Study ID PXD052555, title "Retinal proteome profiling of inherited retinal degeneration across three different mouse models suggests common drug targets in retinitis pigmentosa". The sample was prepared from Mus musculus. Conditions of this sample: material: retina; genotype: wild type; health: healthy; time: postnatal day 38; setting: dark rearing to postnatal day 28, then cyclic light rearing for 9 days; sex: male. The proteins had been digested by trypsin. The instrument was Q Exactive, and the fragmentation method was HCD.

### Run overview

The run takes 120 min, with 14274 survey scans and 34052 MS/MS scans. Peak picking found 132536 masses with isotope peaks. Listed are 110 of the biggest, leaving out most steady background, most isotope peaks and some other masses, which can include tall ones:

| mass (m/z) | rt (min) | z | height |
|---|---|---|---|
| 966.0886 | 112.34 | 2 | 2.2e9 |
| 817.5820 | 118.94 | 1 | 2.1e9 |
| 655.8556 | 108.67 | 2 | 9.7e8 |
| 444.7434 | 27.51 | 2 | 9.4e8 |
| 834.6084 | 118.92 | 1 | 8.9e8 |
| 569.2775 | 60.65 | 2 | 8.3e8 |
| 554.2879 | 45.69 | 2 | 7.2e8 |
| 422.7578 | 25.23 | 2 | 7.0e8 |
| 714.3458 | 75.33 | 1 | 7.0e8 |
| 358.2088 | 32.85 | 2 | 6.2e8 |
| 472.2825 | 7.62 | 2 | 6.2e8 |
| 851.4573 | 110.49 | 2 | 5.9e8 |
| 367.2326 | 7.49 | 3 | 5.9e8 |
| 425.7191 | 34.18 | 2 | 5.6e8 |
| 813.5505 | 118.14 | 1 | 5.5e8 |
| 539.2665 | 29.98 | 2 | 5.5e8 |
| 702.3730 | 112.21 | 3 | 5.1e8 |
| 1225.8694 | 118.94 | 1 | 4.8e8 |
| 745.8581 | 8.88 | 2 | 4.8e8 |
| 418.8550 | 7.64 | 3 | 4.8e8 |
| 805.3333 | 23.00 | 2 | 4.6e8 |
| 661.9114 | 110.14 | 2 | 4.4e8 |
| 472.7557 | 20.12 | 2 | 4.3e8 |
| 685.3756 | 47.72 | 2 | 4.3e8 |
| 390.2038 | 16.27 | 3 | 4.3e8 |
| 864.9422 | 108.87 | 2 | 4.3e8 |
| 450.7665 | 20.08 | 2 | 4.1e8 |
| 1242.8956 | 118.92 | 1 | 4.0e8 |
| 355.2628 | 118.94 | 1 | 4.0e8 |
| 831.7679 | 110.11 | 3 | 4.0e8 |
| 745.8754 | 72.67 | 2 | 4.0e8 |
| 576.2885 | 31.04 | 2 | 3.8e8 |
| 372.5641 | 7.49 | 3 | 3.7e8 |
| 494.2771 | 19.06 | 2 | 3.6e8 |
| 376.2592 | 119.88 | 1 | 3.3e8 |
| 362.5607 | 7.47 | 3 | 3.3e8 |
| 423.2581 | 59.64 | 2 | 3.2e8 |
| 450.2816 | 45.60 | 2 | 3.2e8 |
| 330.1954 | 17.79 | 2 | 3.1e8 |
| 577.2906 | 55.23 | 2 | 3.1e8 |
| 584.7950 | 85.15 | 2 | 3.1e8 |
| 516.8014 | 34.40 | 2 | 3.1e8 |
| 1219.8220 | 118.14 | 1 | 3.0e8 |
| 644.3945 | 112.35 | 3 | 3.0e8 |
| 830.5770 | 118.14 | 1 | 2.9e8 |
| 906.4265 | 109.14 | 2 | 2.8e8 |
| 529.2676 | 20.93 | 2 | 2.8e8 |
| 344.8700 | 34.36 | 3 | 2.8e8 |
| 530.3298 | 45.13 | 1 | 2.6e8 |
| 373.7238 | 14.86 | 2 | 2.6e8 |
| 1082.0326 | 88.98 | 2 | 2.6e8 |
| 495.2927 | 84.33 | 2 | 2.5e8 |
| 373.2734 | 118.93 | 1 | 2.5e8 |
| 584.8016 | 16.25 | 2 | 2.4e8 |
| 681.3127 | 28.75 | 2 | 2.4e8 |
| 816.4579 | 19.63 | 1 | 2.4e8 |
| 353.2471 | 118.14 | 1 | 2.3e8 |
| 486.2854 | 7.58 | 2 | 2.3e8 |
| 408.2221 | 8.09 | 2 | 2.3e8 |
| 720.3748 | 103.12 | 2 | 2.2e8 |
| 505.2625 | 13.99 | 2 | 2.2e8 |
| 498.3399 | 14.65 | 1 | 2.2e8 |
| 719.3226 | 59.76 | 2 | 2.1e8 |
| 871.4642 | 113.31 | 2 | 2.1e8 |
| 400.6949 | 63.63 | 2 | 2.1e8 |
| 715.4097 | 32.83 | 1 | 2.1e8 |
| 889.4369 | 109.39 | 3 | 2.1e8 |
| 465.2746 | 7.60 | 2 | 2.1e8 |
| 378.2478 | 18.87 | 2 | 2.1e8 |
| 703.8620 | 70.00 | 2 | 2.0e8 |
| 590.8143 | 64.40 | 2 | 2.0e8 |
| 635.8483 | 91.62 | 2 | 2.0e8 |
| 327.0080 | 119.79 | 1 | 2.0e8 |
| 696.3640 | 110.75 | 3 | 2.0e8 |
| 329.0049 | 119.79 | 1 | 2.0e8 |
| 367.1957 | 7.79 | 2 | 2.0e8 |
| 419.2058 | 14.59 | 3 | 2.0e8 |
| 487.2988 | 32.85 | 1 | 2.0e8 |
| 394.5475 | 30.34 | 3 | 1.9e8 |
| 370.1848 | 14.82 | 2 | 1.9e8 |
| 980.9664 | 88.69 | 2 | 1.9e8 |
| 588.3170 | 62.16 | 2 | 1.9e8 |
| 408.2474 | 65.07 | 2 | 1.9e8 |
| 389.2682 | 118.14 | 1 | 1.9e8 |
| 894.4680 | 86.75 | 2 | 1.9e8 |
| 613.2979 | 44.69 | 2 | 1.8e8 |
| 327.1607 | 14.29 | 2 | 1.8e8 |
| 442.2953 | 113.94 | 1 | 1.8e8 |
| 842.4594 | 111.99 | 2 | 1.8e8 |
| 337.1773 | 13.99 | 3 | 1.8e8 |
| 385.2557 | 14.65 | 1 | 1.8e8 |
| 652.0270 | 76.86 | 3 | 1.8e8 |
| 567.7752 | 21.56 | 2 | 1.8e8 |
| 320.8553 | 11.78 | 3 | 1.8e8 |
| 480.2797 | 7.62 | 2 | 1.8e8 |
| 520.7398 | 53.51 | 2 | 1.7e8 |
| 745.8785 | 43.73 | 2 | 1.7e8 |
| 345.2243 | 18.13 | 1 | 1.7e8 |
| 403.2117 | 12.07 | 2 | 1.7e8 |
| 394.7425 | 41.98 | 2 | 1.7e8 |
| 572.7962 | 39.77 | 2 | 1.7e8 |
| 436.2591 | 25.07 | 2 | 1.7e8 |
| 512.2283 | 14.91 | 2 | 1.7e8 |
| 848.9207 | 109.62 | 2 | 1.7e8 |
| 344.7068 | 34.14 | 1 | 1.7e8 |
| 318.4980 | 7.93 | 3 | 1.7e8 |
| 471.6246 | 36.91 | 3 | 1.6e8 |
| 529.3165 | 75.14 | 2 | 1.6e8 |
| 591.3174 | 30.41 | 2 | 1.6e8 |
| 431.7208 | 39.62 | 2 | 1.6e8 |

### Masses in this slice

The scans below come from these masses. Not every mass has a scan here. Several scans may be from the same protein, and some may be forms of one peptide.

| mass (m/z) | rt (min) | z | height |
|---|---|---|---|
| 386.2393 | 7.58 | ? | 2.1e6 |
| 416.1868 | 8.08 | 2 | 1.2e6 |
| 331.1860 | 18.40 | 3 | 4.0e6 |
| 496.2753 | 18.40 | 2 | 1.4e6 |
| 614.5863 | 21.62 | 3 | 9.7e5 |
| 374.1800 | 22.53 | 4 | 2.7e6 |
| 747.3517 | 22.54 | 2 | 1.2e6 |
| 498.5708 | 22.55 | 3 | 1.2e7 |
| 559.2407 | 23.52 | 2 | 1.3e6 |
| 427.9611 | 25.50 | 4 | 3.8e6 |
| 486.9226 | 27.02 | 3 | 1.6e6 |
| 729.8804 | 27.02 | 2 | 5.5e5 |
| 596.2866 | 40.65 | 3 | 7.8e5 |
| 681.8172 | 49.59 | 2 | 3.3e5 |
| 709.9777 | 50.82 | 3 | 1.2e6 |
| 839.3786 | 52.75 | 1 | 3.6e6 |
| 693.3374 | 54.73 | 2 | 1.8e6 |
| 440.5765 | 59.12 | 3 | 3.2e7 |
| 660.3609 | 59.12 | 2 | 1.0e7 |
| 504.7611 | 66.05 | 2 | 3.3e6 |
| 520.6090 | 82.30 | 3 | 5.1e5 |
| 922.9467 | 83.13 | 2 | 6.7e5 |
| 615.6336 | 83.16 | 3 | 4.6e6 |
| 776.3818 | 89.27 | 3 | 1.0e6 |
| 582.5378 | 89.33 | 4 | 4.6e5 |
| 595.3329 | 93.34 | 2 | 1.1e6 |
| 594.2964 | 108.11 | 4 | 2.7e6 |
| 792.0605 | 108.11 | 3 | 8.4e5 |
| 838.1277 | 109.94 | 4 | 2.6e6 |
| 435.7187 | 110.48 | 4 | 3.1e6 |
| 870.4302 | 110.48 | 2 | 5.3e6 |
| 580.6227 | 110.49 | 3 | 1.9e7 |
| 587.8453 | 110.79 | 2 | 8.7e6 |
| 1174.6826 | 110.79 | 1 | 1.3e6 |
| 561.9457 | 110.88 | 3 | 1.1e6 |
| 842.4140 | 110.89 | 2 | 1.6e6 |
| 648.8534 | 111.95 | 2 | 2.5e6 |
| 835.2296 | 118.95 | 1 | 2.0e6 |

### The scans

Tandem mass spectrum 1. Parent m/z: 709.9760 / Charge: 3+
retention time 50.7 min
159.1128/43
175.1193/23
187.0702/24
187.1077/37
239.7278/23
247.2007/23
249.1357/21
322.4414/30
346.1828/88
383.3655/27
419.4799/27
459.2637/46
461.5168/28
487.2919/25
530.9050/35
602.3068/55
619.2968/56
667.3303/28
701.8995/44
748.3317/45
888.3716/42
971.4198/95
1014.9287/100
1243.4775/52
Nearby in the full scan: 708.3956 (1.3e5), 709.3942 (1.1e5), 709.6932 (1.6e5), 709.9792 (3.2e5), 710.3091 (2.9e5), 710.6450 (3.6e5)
Peak assignments:
ion	m/z
y1	175.1193
y4	346.1828
y5	459.2637
y6	619.2968
y7	748.3317
y11	1243.4775
y17++	971.4198
y18++	1014.9287
b2	187.1077
a2	159.1128
GE internal	187.0702
Rank 1: VSGELQRN[+0.9840]GYDC[+57.0215]EC[+57.0215]LGGGR (0.85)

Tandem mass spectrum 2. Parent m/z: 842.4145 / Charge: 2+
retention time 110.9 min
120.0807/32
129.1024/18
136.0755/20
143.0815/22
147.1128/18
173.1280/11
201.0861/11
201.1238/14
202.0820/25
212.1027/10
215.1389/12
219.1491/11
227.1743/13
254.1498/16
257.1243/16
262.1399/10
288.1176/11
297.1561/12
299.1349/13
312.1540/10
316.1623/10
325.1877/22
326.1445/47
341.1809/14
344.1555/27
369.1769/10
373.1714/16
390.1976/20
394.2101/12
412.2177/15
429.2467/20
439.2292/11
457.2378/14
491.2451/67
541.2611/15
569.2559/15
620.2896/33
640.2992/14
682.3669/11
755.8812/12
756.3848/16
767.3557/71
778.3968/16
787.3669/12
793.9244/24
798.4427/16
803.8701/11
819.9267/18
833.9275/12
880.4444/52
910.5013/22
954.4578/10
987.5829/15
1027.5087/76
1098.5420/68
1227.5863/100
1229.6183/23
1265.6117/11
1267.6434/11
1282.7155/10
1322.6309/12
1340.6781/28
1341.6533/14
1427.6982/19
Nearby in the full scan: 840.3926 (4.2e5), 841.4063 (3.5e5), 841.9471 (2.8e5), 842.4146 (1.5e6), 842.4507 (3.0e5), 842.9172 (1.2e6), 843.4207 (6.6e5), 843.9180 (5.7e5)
Peak assignments:
ion	m/z
y1	147.1128
y2	262.1399
y3	390.1976
y4	491.2451
y5	620.2896
y6	767.3557
y7	880.4444
y8	1027.5087
y9	1098.5420
y10	1227.5863
y11	1340.6781
y12	1427.6982
b2	143.0815
b3	257.1243
b4	344.1555
b5	457.2378
y1-H2O	129.1024
y3-NH3	373.1714
y9-NH3++	541.2611
b4-H2O	326.1445
b5-H2O	439.2292
b6-NH3	569.2559
b7-NH3	640.2992
b8-NH3	787.3669
a4	316.1623
a5	429.2467
SL-CO internal	173.1280
EA internal	201.0861
SL internal	201.1238
NS internal	202.0820
imm. F	120.0807
Rank 1: AANSLEAFIFETQDK (0.99)

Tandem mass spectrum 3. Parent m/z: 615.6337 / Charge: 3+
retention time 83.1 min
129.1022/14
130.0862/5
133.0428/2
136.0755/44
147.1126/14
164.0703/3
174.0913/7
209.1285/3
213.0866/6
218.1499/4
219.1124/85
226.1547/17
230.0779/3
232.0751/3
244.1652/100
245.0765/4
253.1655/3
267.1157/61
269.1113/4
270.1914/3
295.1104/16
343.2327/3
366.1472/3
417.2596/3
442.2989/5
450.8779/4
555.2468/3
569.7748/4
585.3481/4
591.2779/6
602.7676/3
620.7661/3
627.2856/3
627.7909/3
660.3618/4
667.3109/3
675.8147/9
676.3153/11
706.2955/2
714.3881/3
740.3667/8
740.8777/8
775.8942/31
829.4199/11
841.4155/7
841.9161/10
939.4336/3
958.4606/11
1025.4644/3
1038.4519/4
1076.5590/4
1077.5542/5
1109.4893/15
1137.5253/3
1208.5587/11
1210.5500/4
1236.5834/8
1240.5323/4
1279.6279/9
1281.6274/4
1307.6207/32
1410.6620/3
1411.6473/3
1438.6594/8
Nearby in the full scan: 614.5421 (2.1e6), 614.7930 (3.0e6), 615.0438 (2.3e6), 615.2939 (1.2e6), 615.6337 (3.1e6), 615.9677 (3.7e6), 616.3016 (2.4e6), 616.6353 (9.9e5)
Peak assignments:
ion	m/z
y1	147.1126
y2	244.1652
y3	343.2327
y4	442.2989
y11++	660.3618
y12++	740.3667
y13++	775.8942
y14++	841.4155
b2	295.1104
b3	366.1472
y1-H2O	129.1022
y1-NH3	130.0862
y2-H2O	226.1547
a2	267.1157
AC[+57.0215] internal	232.0751
imm. C(cam)	133.0428
imm. Y	136.0755
y14++ iso1	841.9161
Rank 1: YMAC[+57.0215]C[+57.0215]LLYRGDVVPK (0.99)
Another precursor seems to contribute: LRFPAEDEFPDLSSHNNHMAK (4+, m/z 614.54): y2 218.1499, b2 270.1914, b3 417.2596, b5 585.3481, b6 714.3881, b7 829.4199, b8 958.4606

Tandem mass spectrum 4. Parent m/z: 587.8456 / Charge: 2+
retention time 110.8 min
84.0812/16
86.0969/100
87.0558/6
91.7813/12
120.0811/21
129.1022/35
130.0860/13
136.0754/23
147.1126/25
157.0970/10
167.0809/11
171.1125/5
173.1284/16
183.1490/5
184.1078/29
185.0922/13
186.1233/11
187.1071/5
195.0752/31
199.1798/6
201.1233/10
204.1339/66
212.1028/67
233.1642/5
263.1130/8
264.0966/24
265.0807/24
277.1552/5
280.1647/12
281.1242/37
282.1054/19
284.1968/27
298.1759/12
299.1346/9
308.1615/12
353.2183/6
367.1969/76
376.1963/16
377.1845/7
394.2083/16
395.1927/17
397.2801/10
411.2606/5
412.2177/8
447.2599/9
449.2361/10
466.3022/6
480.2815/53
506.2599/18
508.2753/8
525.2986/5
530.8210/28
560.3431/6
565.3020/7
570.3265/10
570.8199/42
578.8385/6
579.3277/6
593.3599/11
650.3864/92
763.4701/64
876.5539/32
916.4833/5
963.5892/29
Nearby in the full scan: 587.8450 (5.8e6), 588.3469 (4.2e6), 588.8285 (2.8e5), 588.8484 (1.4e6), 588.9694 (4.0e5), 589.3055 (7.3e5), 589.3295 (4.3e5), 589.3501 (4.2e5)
Peak assignments:
ion	m/z
y1	147.1126
y2	204.1339
y3	367.1969
y4	480.2815
y5	593.3599
y6	650.3864
y7	763.4701
y8	876.5539
y9	963.5892
y10++	530.8210
b2	212.1028
b3	299.1346
b4	412.2177
b5	525.2986
y1-H2O	129.1022
y1-NH3	130.0860
y2-H2O	186.1233
y2-NH3	187.1071
b2-NH3	195.0752
b3-H2O	281.1242
b3-NH3	282.1054
b4-H2O	394.2083
b4-NH3	395.1927
b5-NH3	508.2753
b6-NH3	565.3020
a1	87.0558
a2	184.1078
prec-H2O++	578.8385
prec-NH3++	579.3277
PS-CO internal	157.0970
PS-H2O internal	167.0809
LG internal	171.1125
SL-CO internal	173.1284
PS internal	185.0922
SL internal	201.1233
LY internal	277.1552
PSL-H2O internal	280.1647
LLG internal	284.1968
PSL internal	298.1759
LLGI internal	397.2801
PSLL internal	411.2606
GILY internal	447.2599
imm. K-NH3	84.0812
imm. L/I	86.0969
imm. Y	136.0754
Rank 1: NPSLLGILYGK (0.99)

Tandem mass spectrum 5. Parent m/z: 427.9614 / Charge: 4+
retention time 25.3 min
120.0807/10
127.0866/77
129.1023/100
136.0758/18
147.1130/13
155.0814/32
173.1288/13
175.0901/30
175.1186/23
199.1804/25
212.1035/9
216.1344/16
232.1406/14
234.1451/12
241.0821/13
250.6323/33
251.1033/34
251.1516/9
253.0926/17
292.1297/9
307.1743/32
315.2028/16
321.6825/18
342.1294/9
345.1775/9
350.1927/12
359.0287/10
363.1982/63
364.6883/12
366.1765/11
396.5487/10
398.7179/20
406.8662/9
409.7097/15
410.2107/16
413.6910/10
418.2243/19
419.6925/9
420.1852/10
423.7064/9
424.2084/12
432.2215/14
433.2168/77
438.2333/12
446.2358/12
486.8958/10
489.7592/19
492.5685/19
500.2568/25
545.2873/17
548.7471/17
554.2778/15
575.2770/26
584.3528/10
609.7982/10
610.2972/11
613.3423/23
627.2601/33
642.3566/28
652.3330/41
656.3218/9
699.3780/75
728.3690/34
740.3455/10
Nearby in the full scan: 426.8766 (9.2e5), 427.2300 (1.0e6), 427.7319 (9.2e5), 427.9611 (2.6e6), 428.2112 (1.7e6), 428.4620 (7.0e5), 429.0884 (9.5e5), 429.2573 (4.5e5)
Peak assignments:
ion	m/z
y1	175.1186
y3	363.1982
y4	500.2568
y4++	250.6323
y5	613.3423
y5++	307.1743
y6	728.3690
y6++	364.6883
y7++	433.2168
y8++	489.7592
y9++	554.2778
b2	216.1344
b3	345.1775
b9++	548.7471
y7-H2O++	424.2084
y10-NH3++	609.7982
prec-NH3++++	423.7064
LHD internal	366.1765
y10-NH3++ iso1	610.2972
Rank 1: SKEEQELHDIHSTR (0.99)

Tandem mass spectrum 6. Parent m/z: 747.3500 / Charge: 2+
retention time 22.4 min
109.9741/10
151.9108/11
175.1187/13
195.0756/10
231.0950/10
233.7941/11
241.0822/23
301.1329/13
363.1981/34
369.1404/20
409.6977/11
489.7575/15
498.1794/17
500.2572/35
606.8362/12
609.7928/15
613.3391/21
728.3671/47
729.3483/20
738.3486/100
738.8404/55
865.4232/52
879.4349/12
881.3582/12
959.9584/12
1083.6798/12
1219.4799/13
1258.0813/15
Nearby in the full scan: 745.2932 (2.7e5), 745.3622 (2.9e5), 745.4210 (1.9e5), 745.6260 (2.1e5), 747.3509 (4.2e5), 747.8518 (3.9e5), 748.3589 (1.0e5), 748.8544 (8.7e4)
Compared with scan 5, this peptide measures about 215.13 Da lighter. The peaks in common include that scan's y1, y3, y4, y5, y6 and y8++.
Peak assignments:
ion	m/z
y1	175.1187
y3	363.1981
y4	500.2572
y5	613.3391
y6	728.3671
y7	865.4232
y8++	489.7575
b7	881.3582
y10-NH3++	609.7928
b2-H2O	241.0822
b3-H2O	369.1404
b4-H2O	498.1794
a2	231.0950
prec-H2O++	738.3486
prec-NH3++	738.8404
Rank 1: EEQELHDIHSTR (0.99)

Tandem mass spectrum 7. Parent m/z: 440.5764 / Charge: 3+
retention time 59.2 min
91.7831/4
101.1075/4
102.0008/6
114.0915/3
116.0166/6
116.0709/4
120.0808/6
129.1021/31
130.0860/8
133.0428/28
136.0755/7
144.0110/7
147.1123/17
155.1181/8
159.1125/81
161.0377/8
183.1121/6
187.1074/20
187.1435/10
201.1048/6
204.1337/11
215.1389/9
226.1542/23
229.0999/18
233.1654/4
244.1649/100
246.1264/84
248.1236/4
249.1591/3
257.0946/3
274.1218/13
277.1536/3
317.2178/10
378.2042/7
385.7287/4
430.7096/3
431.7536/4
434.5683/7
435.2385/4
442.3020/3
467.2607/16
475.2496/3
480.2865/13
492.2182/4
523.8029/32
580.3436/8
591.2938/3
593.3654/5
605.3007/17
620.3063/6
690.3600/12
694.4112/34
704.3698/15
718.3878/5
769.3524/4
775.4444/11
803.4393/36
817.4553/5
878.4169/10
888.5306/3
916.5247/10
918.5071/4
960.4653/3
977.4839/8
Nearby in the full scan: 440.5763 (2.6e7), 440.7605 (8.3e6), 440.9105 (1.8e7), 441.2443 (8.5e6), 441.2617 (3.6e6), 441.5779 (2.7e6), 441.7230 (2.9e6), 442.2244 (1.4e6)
Compared with scan 3, this peptide measures about 525.17 Da lighter. Shared peaks include scan 3's y1, y2 and y4.
Peak assignments:
ion	m/z
y1	147.1123
y2	244.1649
y4	442.3020
y7++	385.7287
y8++	467.2607
y9++	523.8029
y10++	580.3436
b2	274.1218
b7	878.4169
b8	977.4839
y1-H2O	129.1021
y1-NH3	130.0860
y2-H2O	226.1542
b7-H2O++	430.7096
b8-NH3	960.4653
a1	133.0428
a2	246.1264
prec-H2O+++	434.5683
LY-CO internal	249.1591
LY internal	277.1536
YRGD internal	492.2182
imm. K	101.1075
imm. Y	136.0755
Rank 1: C[+57.0215]LLYRGDVVPK (0.99)

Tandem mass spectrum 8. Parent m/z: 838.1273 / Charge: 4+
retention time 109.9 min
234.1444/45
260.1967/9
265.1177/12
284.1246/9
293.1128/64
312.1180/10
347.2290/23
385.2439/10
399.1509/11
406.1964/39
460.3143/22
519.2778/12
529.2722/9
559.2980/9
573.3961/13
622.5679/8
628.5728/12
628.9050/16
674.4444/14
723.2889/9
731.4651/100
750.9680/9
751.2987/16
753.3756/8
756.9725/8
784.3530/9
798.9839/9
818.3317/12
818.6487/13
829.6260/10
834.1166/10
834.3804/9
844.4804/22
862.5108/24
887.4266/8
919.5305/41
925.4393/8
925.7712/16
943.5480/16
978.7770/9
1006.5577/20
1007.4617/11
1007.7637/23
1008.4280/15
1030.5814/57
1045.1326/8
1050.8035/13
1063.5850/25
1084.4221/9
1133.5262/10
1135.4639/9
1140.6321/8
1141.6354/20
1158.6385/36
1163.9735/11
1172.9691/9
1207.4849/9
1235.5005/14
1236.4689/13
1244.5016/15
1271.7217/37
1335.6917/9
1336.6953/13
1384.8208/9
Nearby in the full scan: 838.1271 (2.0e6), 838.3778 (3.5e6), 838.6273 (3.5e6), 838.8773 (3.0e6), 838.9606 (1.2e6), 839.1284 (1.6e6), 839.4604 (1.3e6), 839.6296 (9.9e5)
Peak assignments:
ion	m/z
y2	234.1444
y3	347.2290
y4	460.3143
y5	573.3961
y6	674.4444
y7	731.4651
y8	862.5108
y9	919.5305
y10	1006.5577
y11	1063.5850
y15	1335.6917
y29+++	1007.4617
b24++	1244.5016
b3-H2O	312.1180
b4-H2O	399.1509
b20-H2O++	1084.4221
b22-NH3++	1163.9735
b23-NH3++	1207.4849
b24-H2O++	1235.5005
GTLL internal	385.2439
y15 iso1	1336.6953
Rank 1: EAESC[+57.0215]DC[+57.0215]LQGFQLTHSLGGGTGSGMGTLLISK and a potassium ion in place of a proton (+37.956 Da), position not fixed by the fragments (0.40)

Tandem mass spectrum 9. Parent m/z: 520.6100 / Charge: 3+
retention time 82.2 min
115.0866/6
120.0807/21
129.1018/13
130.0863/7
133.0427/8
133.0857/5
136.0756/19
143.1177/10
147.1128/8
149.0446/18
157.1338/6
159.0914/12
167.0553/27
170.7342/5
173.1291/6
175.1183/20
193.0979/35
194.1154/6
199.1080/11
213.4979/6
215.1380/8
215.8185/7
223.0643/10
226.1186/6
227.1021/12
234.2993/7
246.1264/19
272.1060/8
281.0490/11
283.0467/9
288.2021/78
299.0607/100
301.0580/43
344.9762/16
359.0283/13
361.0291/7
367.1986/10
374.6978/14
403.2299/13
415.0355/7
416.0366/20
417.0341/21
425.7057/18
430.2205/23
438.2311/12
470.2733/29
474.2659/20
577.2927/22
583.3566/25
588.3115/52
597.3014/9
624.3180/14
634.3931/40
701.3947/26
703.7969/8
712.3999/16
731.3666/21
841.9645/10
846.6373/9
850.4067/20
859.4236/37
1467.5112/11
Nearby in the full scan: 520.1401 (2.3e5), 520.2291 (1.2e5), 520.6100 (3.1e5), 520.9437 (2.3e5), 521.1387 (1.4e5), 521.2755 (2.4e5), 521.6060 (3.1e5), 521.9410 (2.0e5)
Peak assignments:
ion	m/z
y1	175.1183
y2	288.2021
y3	403.2299
y4	474.2659
y5	588.3115
y6	701.3947
b3	430.2205
b4	577.2927
b6	731.3666
b7	859.4236
a1	133.0427
a2	246.1264
imm. F	120.0807
Rank 1: C[+57.0215]LRFPGQLNADLR (0.99)

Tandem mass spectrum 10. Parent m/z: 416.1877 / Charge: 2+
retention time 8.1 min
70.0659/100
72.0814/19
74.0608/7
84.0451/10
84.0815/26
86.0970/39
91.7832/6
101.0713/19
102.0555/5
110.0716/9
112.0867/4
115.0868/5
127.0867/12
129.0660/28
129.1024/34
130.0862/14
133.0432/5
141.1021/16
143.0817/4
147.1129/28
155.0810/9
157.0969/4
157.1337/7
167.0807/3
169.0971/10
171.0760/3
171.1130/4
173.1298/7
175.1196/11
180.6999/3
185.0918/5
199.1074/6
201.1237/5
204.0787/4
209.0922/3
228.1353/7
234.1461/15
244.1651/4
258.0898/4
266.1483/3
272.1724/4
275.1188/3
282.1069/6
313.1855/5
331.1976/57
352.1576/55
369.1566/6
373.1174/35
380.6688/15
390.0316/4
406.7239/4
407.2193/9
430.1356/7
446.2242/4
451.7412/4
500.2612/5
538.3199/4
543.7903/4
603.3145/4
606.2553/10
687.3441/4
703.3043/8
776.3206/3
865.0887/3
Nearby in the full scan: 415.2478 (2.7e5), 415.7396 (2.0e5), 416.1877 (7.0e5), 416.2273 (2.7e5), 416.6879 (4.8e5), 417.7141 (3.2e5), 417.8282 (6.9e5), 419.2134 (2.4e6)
Peak assignments:
ion	m/z
y1	147.1129
y2	234.1461
y3	331.1976
y4	446.2242
y5	606.2553
y6	703.3043
y6++	352.1576
y7++	380.6688
b2	129.0660
y1-H2O	129.1024
y1-NH3	130.0862
y3-H2O	313.1855
a2	101.0713
GP-CO internal	127.0867
GP internal	155.0810
PS-CO internal	157.0969
PS-H2O internal	167.0807
PS internal	185.0918
PC[+57.0215] internal	258.0898
PC[+57.0215]D internal	373.1174
GPC[+57.0215]D internal	430.1356
imm. P	70.0659
imm. K-NH3	84.0815
imm. C(cam)	133.0432
Rank 1: AGPC[+57.0215]DPSK (0.99)

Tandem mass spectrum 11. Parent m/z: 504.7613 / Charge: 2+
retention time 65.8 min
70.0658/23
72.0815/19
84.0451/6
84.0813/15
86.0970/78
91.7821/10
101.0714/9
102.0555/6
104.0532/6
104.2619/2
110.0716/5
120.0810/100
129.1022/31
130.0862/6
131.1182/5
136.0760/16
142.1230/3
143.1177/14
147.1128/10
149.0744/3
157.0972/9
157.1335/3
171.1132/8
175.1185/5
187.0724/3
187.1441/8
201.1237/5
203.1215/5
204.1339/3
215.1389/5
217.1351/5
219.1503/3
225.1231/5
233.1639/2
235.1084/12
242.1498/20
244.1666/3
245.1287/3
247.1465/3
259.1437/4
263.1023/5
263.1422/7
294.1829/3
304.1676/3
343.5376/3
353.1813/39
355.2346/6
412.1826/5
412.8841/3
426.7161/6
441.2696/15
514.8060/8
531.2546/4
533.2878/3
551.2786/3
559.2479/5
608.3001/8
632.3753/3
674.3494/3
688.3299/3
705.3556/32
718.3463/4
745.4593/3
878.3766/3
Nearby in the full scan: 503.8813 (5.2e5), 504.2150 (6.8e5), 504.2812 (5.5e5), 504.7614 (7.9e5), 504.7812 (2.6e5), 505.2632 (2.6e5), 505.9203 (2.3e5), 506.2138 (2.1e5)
Peak assignments:
ion	m/z
y1	147.1128
y2	294.1829
y4	551.2786
y5	608.3001
y6	705.3556
y6++	353.1813
y7++	426.7161
b2	157.0972
b3	304.1676
y1-NH3	130.0862
y6-NH3	688.3299
a2	129.1022
GE internal	187.0724
FP-CO internal	217.1351
FP internal	245.1287
PGEQ internal	412.1826
PGEQF internal	559.2479
imm. P	70.0658
imm. V	72.0815
imm. E-H2O	84.0451
imm. K-NH3	84.0813
imm. Q	101.0714
imm. E	102.0555
imm. F	120.0810
Rank 1: GVFPGEQFK (0.99)

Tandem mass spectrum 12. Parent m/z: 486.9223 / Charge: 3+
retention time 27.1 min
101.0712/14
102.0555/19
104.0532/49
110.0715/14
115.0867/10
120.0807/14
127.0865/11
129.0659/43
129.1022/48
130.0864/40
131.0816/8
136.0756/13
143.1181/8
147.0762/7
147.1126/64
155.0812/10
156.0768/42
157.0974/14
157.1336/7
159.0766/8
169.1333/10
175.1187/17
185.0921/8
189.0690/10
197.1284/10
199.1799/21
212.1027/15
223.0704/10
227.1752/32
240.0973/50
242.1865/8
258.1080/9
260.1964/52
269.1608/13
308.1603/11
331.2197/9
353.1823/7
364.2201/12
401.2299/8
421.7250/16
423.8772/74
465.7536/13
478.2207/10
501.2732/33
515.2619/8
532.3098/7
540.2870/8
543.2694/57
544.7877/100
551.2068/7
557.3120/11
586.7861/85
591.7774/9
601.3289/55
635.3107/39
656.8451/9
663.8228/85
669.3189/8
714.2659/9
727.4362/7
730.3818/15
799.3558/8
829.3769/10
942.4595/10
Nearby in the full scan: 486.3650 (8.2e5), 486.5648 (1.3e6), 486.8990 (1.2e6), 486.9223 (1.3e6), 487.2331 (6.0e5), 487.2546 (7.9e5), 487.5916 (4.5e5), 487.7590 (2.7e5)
Peak assignments:
ion	m/z
y1	147.1126
y2	260.1964
y6++	401.2299
y7++	465.7536
y8++	501.2732
y9++	544.7877
y10++	601.3289
b2	258.1080
b8	942.4595
y1-H2O	129.1022
y1-NH3	130.0864
y2-H2O	242.1865
y11-NH3++	656.8451
b2-H2O	240.0973
b3-H2O	353.1823
b10-NH3++	591.7774
a1	102.0555
imm. Q	101.0712
Rank 1: EQLSAERQEQIK (0.99)

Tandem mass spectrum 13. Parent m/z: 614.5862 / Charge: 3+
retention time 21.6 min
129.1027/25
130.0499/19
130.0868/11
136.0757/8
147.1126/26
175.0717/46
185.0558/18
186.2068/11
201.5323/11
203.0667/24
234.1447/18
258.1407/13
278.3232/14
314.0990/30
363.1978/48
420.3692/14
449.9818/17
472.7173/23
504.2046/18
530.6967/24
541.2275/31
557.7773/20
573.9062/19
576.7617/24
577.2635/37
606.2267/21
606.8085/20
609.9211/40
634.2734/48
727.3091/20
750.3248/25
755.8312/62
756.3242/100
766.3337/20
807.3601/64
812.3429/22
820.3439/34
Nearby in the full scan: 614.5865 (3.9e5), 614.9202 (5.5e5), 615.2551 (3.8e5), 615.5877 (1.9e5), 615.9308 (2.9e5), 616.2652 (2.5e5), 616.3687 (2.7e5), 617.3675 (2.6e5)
Peak assignments:
ion	m/z
y3	363.1978
y9	807.3601
y10++	472.7173
y12++	576.7617
y13++	634.2734
y14++	727.3091
y15++	755.8312
y16++	820.3439
b2	203.0667
b2-H2O	185.0558
b3-H2O	314.0990
a2	175.0717
Rank 1: DSEGWDHAHGGGTGDTSR (0.99)

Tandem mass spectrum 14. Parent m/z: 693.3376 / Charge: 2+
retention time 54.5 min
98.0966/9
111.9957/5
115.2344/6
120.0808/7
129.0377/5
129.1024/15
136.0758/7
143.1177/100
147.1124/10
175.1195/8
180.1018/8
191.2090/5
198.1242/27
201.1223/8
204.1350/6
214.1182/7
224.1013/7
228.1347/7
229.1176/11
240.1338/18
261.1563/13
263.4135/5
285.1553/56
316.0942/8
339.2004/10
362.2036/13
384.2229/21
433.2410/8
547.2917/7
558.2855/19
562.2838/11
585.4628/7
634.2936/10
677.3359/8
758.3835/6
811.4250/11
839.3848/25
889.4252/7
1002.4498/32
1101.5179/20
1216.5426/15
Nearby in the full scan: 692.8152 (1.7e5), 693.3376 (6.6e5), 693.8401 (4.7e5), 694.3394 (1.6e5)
Peak assignments:
ion	m/z
y1	147.1124
y2	204.1350
y3	261.1563
y4	362.2036
y5	433.2410
y6	562.2838
y8	839.3848
y9	1002.4498
y10	1101.5179
b2	285.1553
b3	384.2229
b4	547.2917
y1-H2O	129.1024
a1	143.1177
NV internal	214.1182
imm. Y	136.0758
Rank 1: [+57.0215]-INVYYNEATGGK (0.70)

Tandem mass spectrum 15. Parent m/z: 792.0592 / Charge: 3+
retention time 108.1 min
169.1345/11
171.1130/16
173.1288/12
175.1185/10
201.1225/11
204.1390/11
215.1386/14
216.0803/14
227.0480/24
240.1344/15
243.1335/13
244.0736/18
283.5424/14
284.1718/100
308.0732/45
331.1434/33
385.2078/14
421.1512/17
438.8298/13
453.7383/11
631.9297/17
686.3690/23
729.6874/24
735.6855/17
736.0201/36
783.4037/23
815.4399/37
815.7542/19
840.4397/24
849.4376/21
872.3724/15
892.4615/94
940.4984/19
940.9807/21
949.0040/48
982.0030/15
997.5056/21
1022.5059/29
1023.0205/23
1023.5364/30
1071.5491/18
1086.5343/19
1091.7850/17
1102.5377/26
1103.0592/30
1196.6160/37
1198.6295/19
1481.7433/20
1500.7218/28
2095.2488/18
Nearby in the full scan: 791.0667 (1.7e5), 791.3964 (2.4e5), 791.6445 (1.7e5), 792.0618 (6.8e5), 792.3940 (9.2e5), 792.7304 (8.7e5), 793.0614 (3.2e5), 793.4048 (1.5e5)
Peak assignments:
ion	m/z
y2	284.1718
y10	1196.6160
y16++	892.4615
y17++	949.0040
y18++	1022.5059
y19++	1102.5377
b2	171.1130
b3	331.1434
y14-NH3++	783.4037
y15-NH3++	840.4397
y17-NH3++	940.4984
AIAE internal	385.2078
Rank 1: AVC[+57.0215]M[+15.9949]LSNTTAIAEAWARLDHK (0.90)

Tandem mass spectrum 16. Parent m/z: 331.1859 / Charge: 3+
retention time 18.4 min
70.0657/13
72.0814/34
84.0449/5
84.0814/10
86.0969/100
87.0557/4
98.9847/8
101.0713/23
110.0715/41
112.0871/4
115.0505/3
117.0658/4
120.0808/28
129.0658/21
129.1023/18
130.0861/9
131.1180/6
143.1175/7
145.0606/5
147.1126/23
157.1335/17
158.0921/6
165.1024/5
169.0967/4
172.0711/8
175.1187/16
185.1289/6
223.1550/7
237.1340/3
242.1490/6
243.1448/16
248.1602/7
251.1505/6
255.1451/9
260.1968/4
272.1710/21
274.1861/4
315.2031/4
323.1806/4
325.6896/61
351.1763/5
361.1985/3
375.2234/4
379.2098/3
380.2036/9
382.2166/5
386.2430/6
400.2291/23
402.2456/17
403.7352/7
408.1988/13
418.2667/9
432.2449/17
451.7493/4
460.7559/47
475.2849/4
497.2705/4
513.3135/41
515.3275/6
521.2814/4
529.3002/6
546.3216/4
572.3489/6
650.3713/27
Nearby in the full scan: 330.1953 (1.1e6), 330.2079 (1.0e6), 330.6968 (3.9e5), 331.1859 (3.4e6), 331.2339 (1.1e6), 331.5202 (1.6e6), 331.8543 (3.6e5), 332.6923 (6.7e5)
Peak assignments:
ion	m/z
y1	175.1187
y2	272.1710
y3	400.2291
y4	513.3135
y5	650.3713
y5++	325.6896
y6++	375.2234
y7++	403.7352
y8++	432.2449
y9++	460.7559
b2	129.0658
y2-NH3	255.1451
y3-H2O	382.2166
a2	101.0713
a3	158.0921
GG-CO internal	87.0557
GG internal	115.0505
GGG internal	172.0711
HI-CO internal	223.1550
VH internal	237.1340
IQ internal	242.1490
HI internal	251.1505
GGVH internal	351.1763
HIQ internal	379.2098
imm. P	70.0657
imm. V	72.0814
imm. Q-NH3	84.0449
imm. L/I	86.0969
imm. H	110.0715
imm. R-NH3	112.0871
Rank 1: AGGGVHIQPR (0.99)

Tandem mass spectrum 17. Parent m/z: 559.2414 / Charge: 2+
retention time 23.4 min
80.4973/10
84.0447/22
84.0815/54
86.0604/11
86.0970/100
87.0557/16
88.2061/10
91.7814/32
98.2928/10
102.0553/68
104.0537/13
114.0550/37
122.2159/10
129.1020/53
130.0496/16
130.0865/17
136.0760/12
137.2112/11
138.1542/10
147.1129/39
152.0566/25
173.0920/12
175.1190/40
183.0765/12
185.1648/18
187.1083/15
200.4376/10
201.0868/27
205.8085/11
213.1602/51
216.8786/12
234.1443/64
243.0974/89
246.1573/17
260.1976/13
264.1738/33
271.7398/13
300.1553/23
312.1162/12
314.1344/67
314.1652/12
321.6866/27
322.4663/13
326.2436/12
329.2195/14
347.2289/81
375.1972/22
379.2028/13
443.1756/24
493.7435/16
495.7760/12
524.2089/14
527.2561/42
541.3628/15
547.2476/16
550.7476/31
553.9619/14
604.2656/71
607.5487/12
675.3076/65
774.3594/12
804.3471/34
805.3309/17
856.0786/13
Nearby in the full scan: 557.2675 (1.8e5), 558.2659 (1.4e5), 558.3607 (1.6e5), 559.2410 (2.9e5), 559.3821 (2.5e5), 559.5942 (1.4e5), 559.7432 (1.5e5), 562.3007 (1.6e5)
Peak assignments:
ion	m/z
y1	175.1190
y2	246.1573
y3	375.1972
y5	547.2476
y6	604.2656
y7	675.3076
y8	804.3471
b1	114.0550
b2	243.0974
b3	314.1344
b4	443.1756
a1	86.0604
imm. E-H2O	84.0447
imm. E	102.0553
Rank 1: [+42.0106]-AEAEAGGDEAR (0.99)

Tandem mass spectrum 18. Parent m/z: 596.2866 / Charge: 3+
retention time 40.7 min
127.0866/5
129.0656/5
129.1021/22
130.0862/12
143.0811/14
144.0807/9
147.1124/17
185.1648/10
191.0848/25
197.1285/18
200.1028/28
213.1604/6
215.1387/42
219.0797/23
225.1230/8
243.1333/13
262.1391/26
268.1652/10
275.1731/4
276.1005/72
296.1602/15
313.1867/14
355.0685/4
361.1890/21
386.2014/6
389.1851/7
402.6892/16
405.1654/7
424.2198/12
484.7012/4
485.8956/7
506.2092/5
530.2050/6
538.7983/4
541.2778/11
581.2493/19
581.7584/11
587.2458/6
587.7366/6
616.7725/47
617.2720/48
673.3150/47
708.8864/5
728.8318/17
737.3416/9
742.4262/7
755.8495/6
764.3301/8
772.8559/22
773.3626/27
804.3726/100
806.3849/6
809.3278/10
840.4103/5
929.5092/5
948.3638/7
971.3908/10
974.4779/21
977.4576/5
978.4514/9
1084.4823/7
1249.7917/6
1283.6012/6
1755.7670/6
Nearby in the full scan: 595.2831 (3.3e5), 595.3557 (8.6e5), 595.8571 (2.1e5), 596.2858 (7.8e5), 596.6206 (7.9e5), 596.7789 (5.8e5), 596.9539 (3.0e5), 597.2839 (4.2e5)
Peak assignments:
ion	m/z
y1	147.1124
y2	262.1391
y4	506.2092
y10++	581.2493
y11++	616.7725
y12++	673.3150
y13++	737.3416
y14++	772.8559
b2	243.1333
y1-H2O	129.1021
y1-NH3	130.0862
y13-NH3++	728.8318
b2-H2O	225.1230
b3-H2O	296.1602
b4-H2O	424.2198
a2	215.1387
LAQ internal	313.1867
y11++ iso1	617.2720
y14++ iso1	773.3626
Rank 1: ELAQIAGRPTEDEDDK (0.99)
Another precursor seems to contribute: SMGLPTSDEQK (2+, m/z 596.78): b2 219.0797, y2 275.1731, b3 276.1005, b4 389.1851, y7 804.3726, y9 974.4779

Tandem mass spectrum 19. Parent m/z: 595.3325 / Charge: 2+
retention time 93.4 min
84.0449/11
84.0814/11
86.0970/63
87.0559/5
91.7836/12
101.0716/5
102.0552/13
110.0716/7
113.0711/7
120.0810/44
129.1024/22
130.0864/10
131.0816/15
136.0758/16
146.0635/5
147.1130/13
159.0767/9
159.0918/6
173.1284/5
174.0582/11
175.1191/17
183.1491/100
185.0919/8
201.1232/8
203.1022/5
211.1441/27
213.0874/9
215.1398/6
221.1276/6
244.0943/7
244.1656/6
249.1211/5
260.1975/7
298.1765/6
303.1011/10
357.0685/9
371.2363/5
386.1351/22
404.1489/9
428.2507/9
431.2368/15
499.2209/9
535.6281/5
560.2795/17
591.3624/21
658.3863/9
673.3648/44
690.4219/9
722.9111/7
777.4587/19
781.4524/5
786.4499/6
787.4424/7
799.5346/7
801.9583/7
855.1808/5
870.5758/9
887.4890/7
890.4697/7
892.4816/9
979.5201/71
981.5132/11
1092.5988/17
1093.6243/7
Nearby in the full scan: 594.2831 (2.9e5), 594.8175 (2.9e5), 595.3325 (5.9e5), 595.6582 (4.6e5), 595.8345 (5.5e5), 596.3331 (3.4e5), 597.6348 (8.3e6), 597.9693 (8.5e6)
Peak assignments:
ion	m/z
y1	175.1191
y5	591.3624
y6	690.4219
y7	777.4587
y8	892.4816
y9	979.5201
y10	1092.5988
b2	211.1441
b3	298.1765
a2	183.1491
IS-CO internal	173.1284
IS internal	201.1232
imm. L/I	86.0970
imm. F	120.0810
Rank 1: PISDSVGVFLR (0.99)

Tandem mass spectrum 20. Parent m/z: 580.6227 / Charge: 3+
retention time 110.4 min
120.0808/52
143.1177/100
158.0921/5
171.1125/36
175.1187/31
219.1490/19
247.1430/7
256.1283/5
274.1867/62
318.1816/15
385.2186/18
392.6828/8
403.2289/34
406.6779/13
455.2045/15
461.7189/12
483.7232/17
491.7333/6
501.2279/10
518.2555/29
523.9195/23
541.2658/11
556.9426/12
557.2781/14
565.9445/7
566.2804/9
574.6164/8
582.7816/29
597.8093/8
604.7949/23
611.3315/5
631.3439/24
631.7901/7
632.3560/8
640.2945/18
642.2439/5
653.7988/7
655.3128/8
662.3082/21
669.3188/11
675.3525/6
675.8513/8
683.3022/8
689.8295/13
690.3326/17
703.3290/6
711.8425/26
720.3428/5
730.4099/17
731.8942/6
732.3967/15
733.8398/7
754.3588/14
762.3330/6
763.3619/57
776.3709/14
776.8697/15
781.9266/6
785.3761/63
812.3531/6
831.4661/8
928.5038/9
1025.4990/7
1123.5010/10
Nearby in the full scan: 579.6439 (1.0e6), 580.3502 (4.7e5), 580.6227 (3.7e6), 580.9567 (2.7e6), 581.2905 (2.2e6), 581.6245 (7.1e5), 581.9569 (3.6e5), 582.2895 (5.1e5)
Peak assignments:
ion	m/z
y1	175.1187
y2	274.1867
y3	403.2289
y4	518.2555
y5	631.3439
y6	730.4099
y8	928.5038
y11++	662.3082
y12++	711.8425
y13++	785.3761
y13+++	523.9195
y14+++	556.9426
b2	171.1125
b3	318.1816
b6	683.3022
b7	812.3531
y1-NH3	158.0921
y3-H2O	385.2186
y4-NH3	501.2279
y11-NH3++	653.7988
y12-NH3++	703.3290
y13-H2O++	776.3709
y13-NH3++	776.8697
a2	143.1177
a6	655.3128
prec-H2O+++	574.6164
VF-CO internal	219.1490
VF internal	247.1430
imm. F	120.0808
y14+++ iso1	557.2781
Rank 1: AVFVDLEPTVIDEVR with a calcium ion in place of two protons (+37.947 Da) (unlocalised) (0.90)

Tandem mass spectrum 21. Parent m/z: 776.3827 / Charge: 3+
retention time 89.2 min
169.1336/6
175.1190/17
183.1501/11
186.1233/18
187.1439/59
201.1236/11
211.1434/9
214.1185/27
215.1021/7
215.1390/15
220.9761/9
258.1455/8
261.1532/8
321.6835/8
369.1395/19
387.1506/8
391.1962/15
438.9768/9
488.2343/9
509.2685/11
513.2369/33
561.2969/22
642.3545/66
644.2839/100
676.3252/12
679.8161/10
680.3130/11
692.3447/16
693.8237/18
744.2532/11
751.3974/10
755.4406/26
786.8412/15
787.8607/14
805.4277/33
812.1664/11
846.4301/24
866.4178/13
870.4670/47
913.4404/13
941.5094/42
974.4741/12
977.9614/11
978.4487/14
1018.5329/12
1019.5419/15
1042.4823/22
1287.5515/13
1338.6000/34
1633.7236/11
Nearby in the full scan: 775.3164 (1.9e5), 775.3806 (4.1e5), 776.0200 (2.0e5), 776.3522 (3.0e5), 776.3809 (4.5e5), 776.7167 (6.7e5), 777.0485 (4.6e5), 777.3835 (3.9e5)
Peak assignments:
ion	m/z
y1	175.1190
y5	642.3545
y5++	321.6835
y6	755.4406
y7	870.4670
y8	941.5094
b2	201.1236
b9++	513.2369
b11	1287.5515
b11++	644.2839
b12++	693.8237
b14++	786.8412
LP-CO internal	183.1501
LP internal	211.1434
DV internal	215.1021
Rank 1: SLRHEAESDFDVADLPQLER (0.90)

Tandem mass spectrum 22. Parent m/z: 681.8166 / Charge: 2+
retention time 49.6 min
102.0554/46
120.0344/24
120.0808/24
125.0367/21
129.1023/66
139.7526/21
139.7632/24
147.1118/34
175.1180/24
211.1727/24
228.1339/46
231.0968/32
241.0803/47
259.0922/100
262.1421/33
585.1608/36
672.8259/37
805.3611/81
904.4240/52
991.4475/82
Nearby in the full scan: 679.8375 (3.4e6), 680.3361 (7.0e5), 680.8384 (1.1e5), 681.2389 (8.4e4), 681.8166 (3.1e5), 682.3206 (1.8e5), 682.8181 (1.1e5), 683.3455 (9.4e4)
Peak assignments:
ion	m/z
y1	147.1118
y2	262.1421
y7	805.3611
y8	904.4240
y9	991.4475
b2	259.0922
y1-H2O	129.1023
b2-H2O	241.0803
a1	102.0554
a2	231.0968
Rank 1: EEISVEDEAVDK (0.99)

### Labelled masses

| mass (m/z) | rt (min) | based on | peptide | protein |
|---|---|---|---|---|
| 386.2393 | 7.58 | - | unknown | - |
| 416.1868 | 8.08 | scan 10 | AGPC[+57.0215]DPSK | Rgs9bp |
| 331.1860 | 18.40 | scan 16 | AGGGVHIQPR | Ndufb2 |
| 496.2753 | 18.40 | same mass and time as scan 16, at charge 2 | AGGGVHIQPR | Ndufb2 |
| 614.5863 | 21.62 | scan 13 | DSEGWDHAHGGGTGDTSR | Rph3a |
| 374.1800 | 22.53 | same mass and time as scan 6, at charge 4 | EEQELHDIHSTR | Gpm6a |
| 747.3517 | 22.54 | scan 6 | EEQELHDIHSTR | Gpm6a |
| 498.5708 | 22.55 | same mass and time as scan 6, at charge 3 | EEQELHDIHSTR | Gpm6a |
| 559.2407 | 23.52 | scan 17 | [+42.0106]-AEAEAGGDEAR | Pgp |
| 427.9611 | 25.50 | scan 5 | SKEEQELHDIHSTR | Gpm6a |
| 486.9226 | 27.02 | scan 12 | EQLSAERQEQIK | Smc3 |
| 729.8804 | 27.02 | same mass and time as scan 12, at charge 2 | EQLSAERQEQIK | Smc3 |
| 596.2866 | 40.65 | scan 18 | ELAQIAGRPTEDEDDK | Ppm1g |
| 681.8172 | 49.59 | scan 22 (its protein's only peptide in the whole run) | EEISVEDEAVDK | Ganc (rests on one peptide) |
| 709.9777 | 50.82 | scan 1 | VSGELQRN[+0.9840]GYDC[+57.0215]EC[+57.0215]LGGGR | Phpt1 |
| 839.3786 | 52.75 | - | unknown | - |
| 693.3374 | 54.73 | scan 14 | [+57.0215]-INVYYNEATGGK (uncertain) | Tubb4b, if the peptide is right |
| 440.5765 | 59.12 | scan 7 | C[+57.0215]LLYRGDVVPK | Tuba1a (or a close relative) |
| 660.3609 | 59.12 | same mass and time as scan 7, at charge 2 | C[+57.0215]LLYRGDVVPK | Tuba1a (or a close relative) |
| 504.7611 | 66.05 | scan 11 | GVFPGEQFK | Agpat3 |
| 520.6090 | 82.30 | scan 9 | C[+57.0215]LRFPGQLNADLR | Tubb4b (or a close relative) |
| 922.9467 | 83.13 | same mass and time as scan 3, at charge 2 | YMAC[+57.0215]C[+57.0215]LLYRGDVVPK | Tuba1a (or a close relative) |
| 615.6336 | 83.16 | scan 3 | YMAC[+57.0215]C[+57.0215]LLYRGDVVPK | Tuba1a (or a close relative) |
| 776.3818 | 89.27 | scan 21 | SLRHEAESDFDVADLPQLER | Rgs9bp |
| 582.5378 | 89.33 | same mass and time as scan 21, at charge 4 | SLRHEAESDFDVADLPQLER | Rgs9bp |
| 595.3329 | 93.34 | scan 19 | PISDSVGVFLR | Mcu |
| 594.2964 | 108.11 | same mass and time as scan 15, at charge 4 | AVC[+57.0215]M[+15.9949]LSNTTAIAEAWARLDHK | Tuba1a (or a close relative) |
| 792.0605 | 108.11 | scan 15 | AVC[+57.0215]M[+15.9949]LSNTTAIAEAWARLDHK | Tuba1a (or a close relative) |
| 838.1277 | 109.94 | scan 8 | EAESC[+57.0215]DC[+57.0215]LQGFQLTHSLGGGTGSGMGTLLISK plus a potassium ion in place of a proton (+37.956 Da), site not determined (only a guess) | Tubb4b (or a close relative), if the peptide is right |
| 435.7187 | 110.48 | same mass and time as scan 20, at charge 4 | AVFVDLEPTVIDEVR with a calcium ion in place of two protons (+37.947 Da); the site is not settled | Tuba1a (or a close relative) |
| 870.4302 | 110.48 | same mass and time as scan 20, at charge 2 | AVFVDLEPTVIDEVR with a calcium ion in place of two protons (+37.947 Da); the site is not settled | Tuba1a (or a close relative) |
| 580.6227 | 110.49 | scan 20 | AVFVDLEPTVIDEVR + a calcium ion in place of two protons (+37.947 Da) (site open) | Tuba1a (or a close relative) |
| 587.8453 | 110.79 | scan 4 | NPSLLGILYGK | Agpat3 |
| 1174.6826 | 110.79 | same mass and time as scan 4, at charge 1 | NPSLLGILYGK | Agpat3 |
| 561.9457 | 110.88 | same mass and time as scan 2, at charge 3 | AANSLEAFIFETQDK | Hyou1 |
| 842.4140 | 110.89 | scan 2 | AANSLEAFIFETQDK | Hyou1 |
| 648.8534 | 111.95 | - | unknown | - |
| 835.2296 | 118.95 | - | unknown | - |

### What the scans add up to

- Scans 3, 7, 15 and 20: 4 peptides of Tubulin alpha-1A chain (Tuba1a, P68369). These scans cover residues 65-79, 312-326 and 374-394 of its 451 residues. Each could also come from a close relative.
- Scans 4 and 11: 2 peptides of 1-acyl-sn-glycerol-3-phosphate acyltransferase gamma (Agpat3, Q9D517). These scans cover residues 237-247 and 292-300 of its 376 residues.
- Scans 5 and 6: 2 peptides of Neuronal membrane glycoprotein M6-a (Gpm6a, P35802). These scans cover residues 256-269 of its 278 residues.
- Scans 10 and 21: 2 peptides of Regulator of G-protein signaling 9-binding protein (Rgs9bp, Q148R9). These scans cover residues 133-152 and 205-212 of its 237 residues.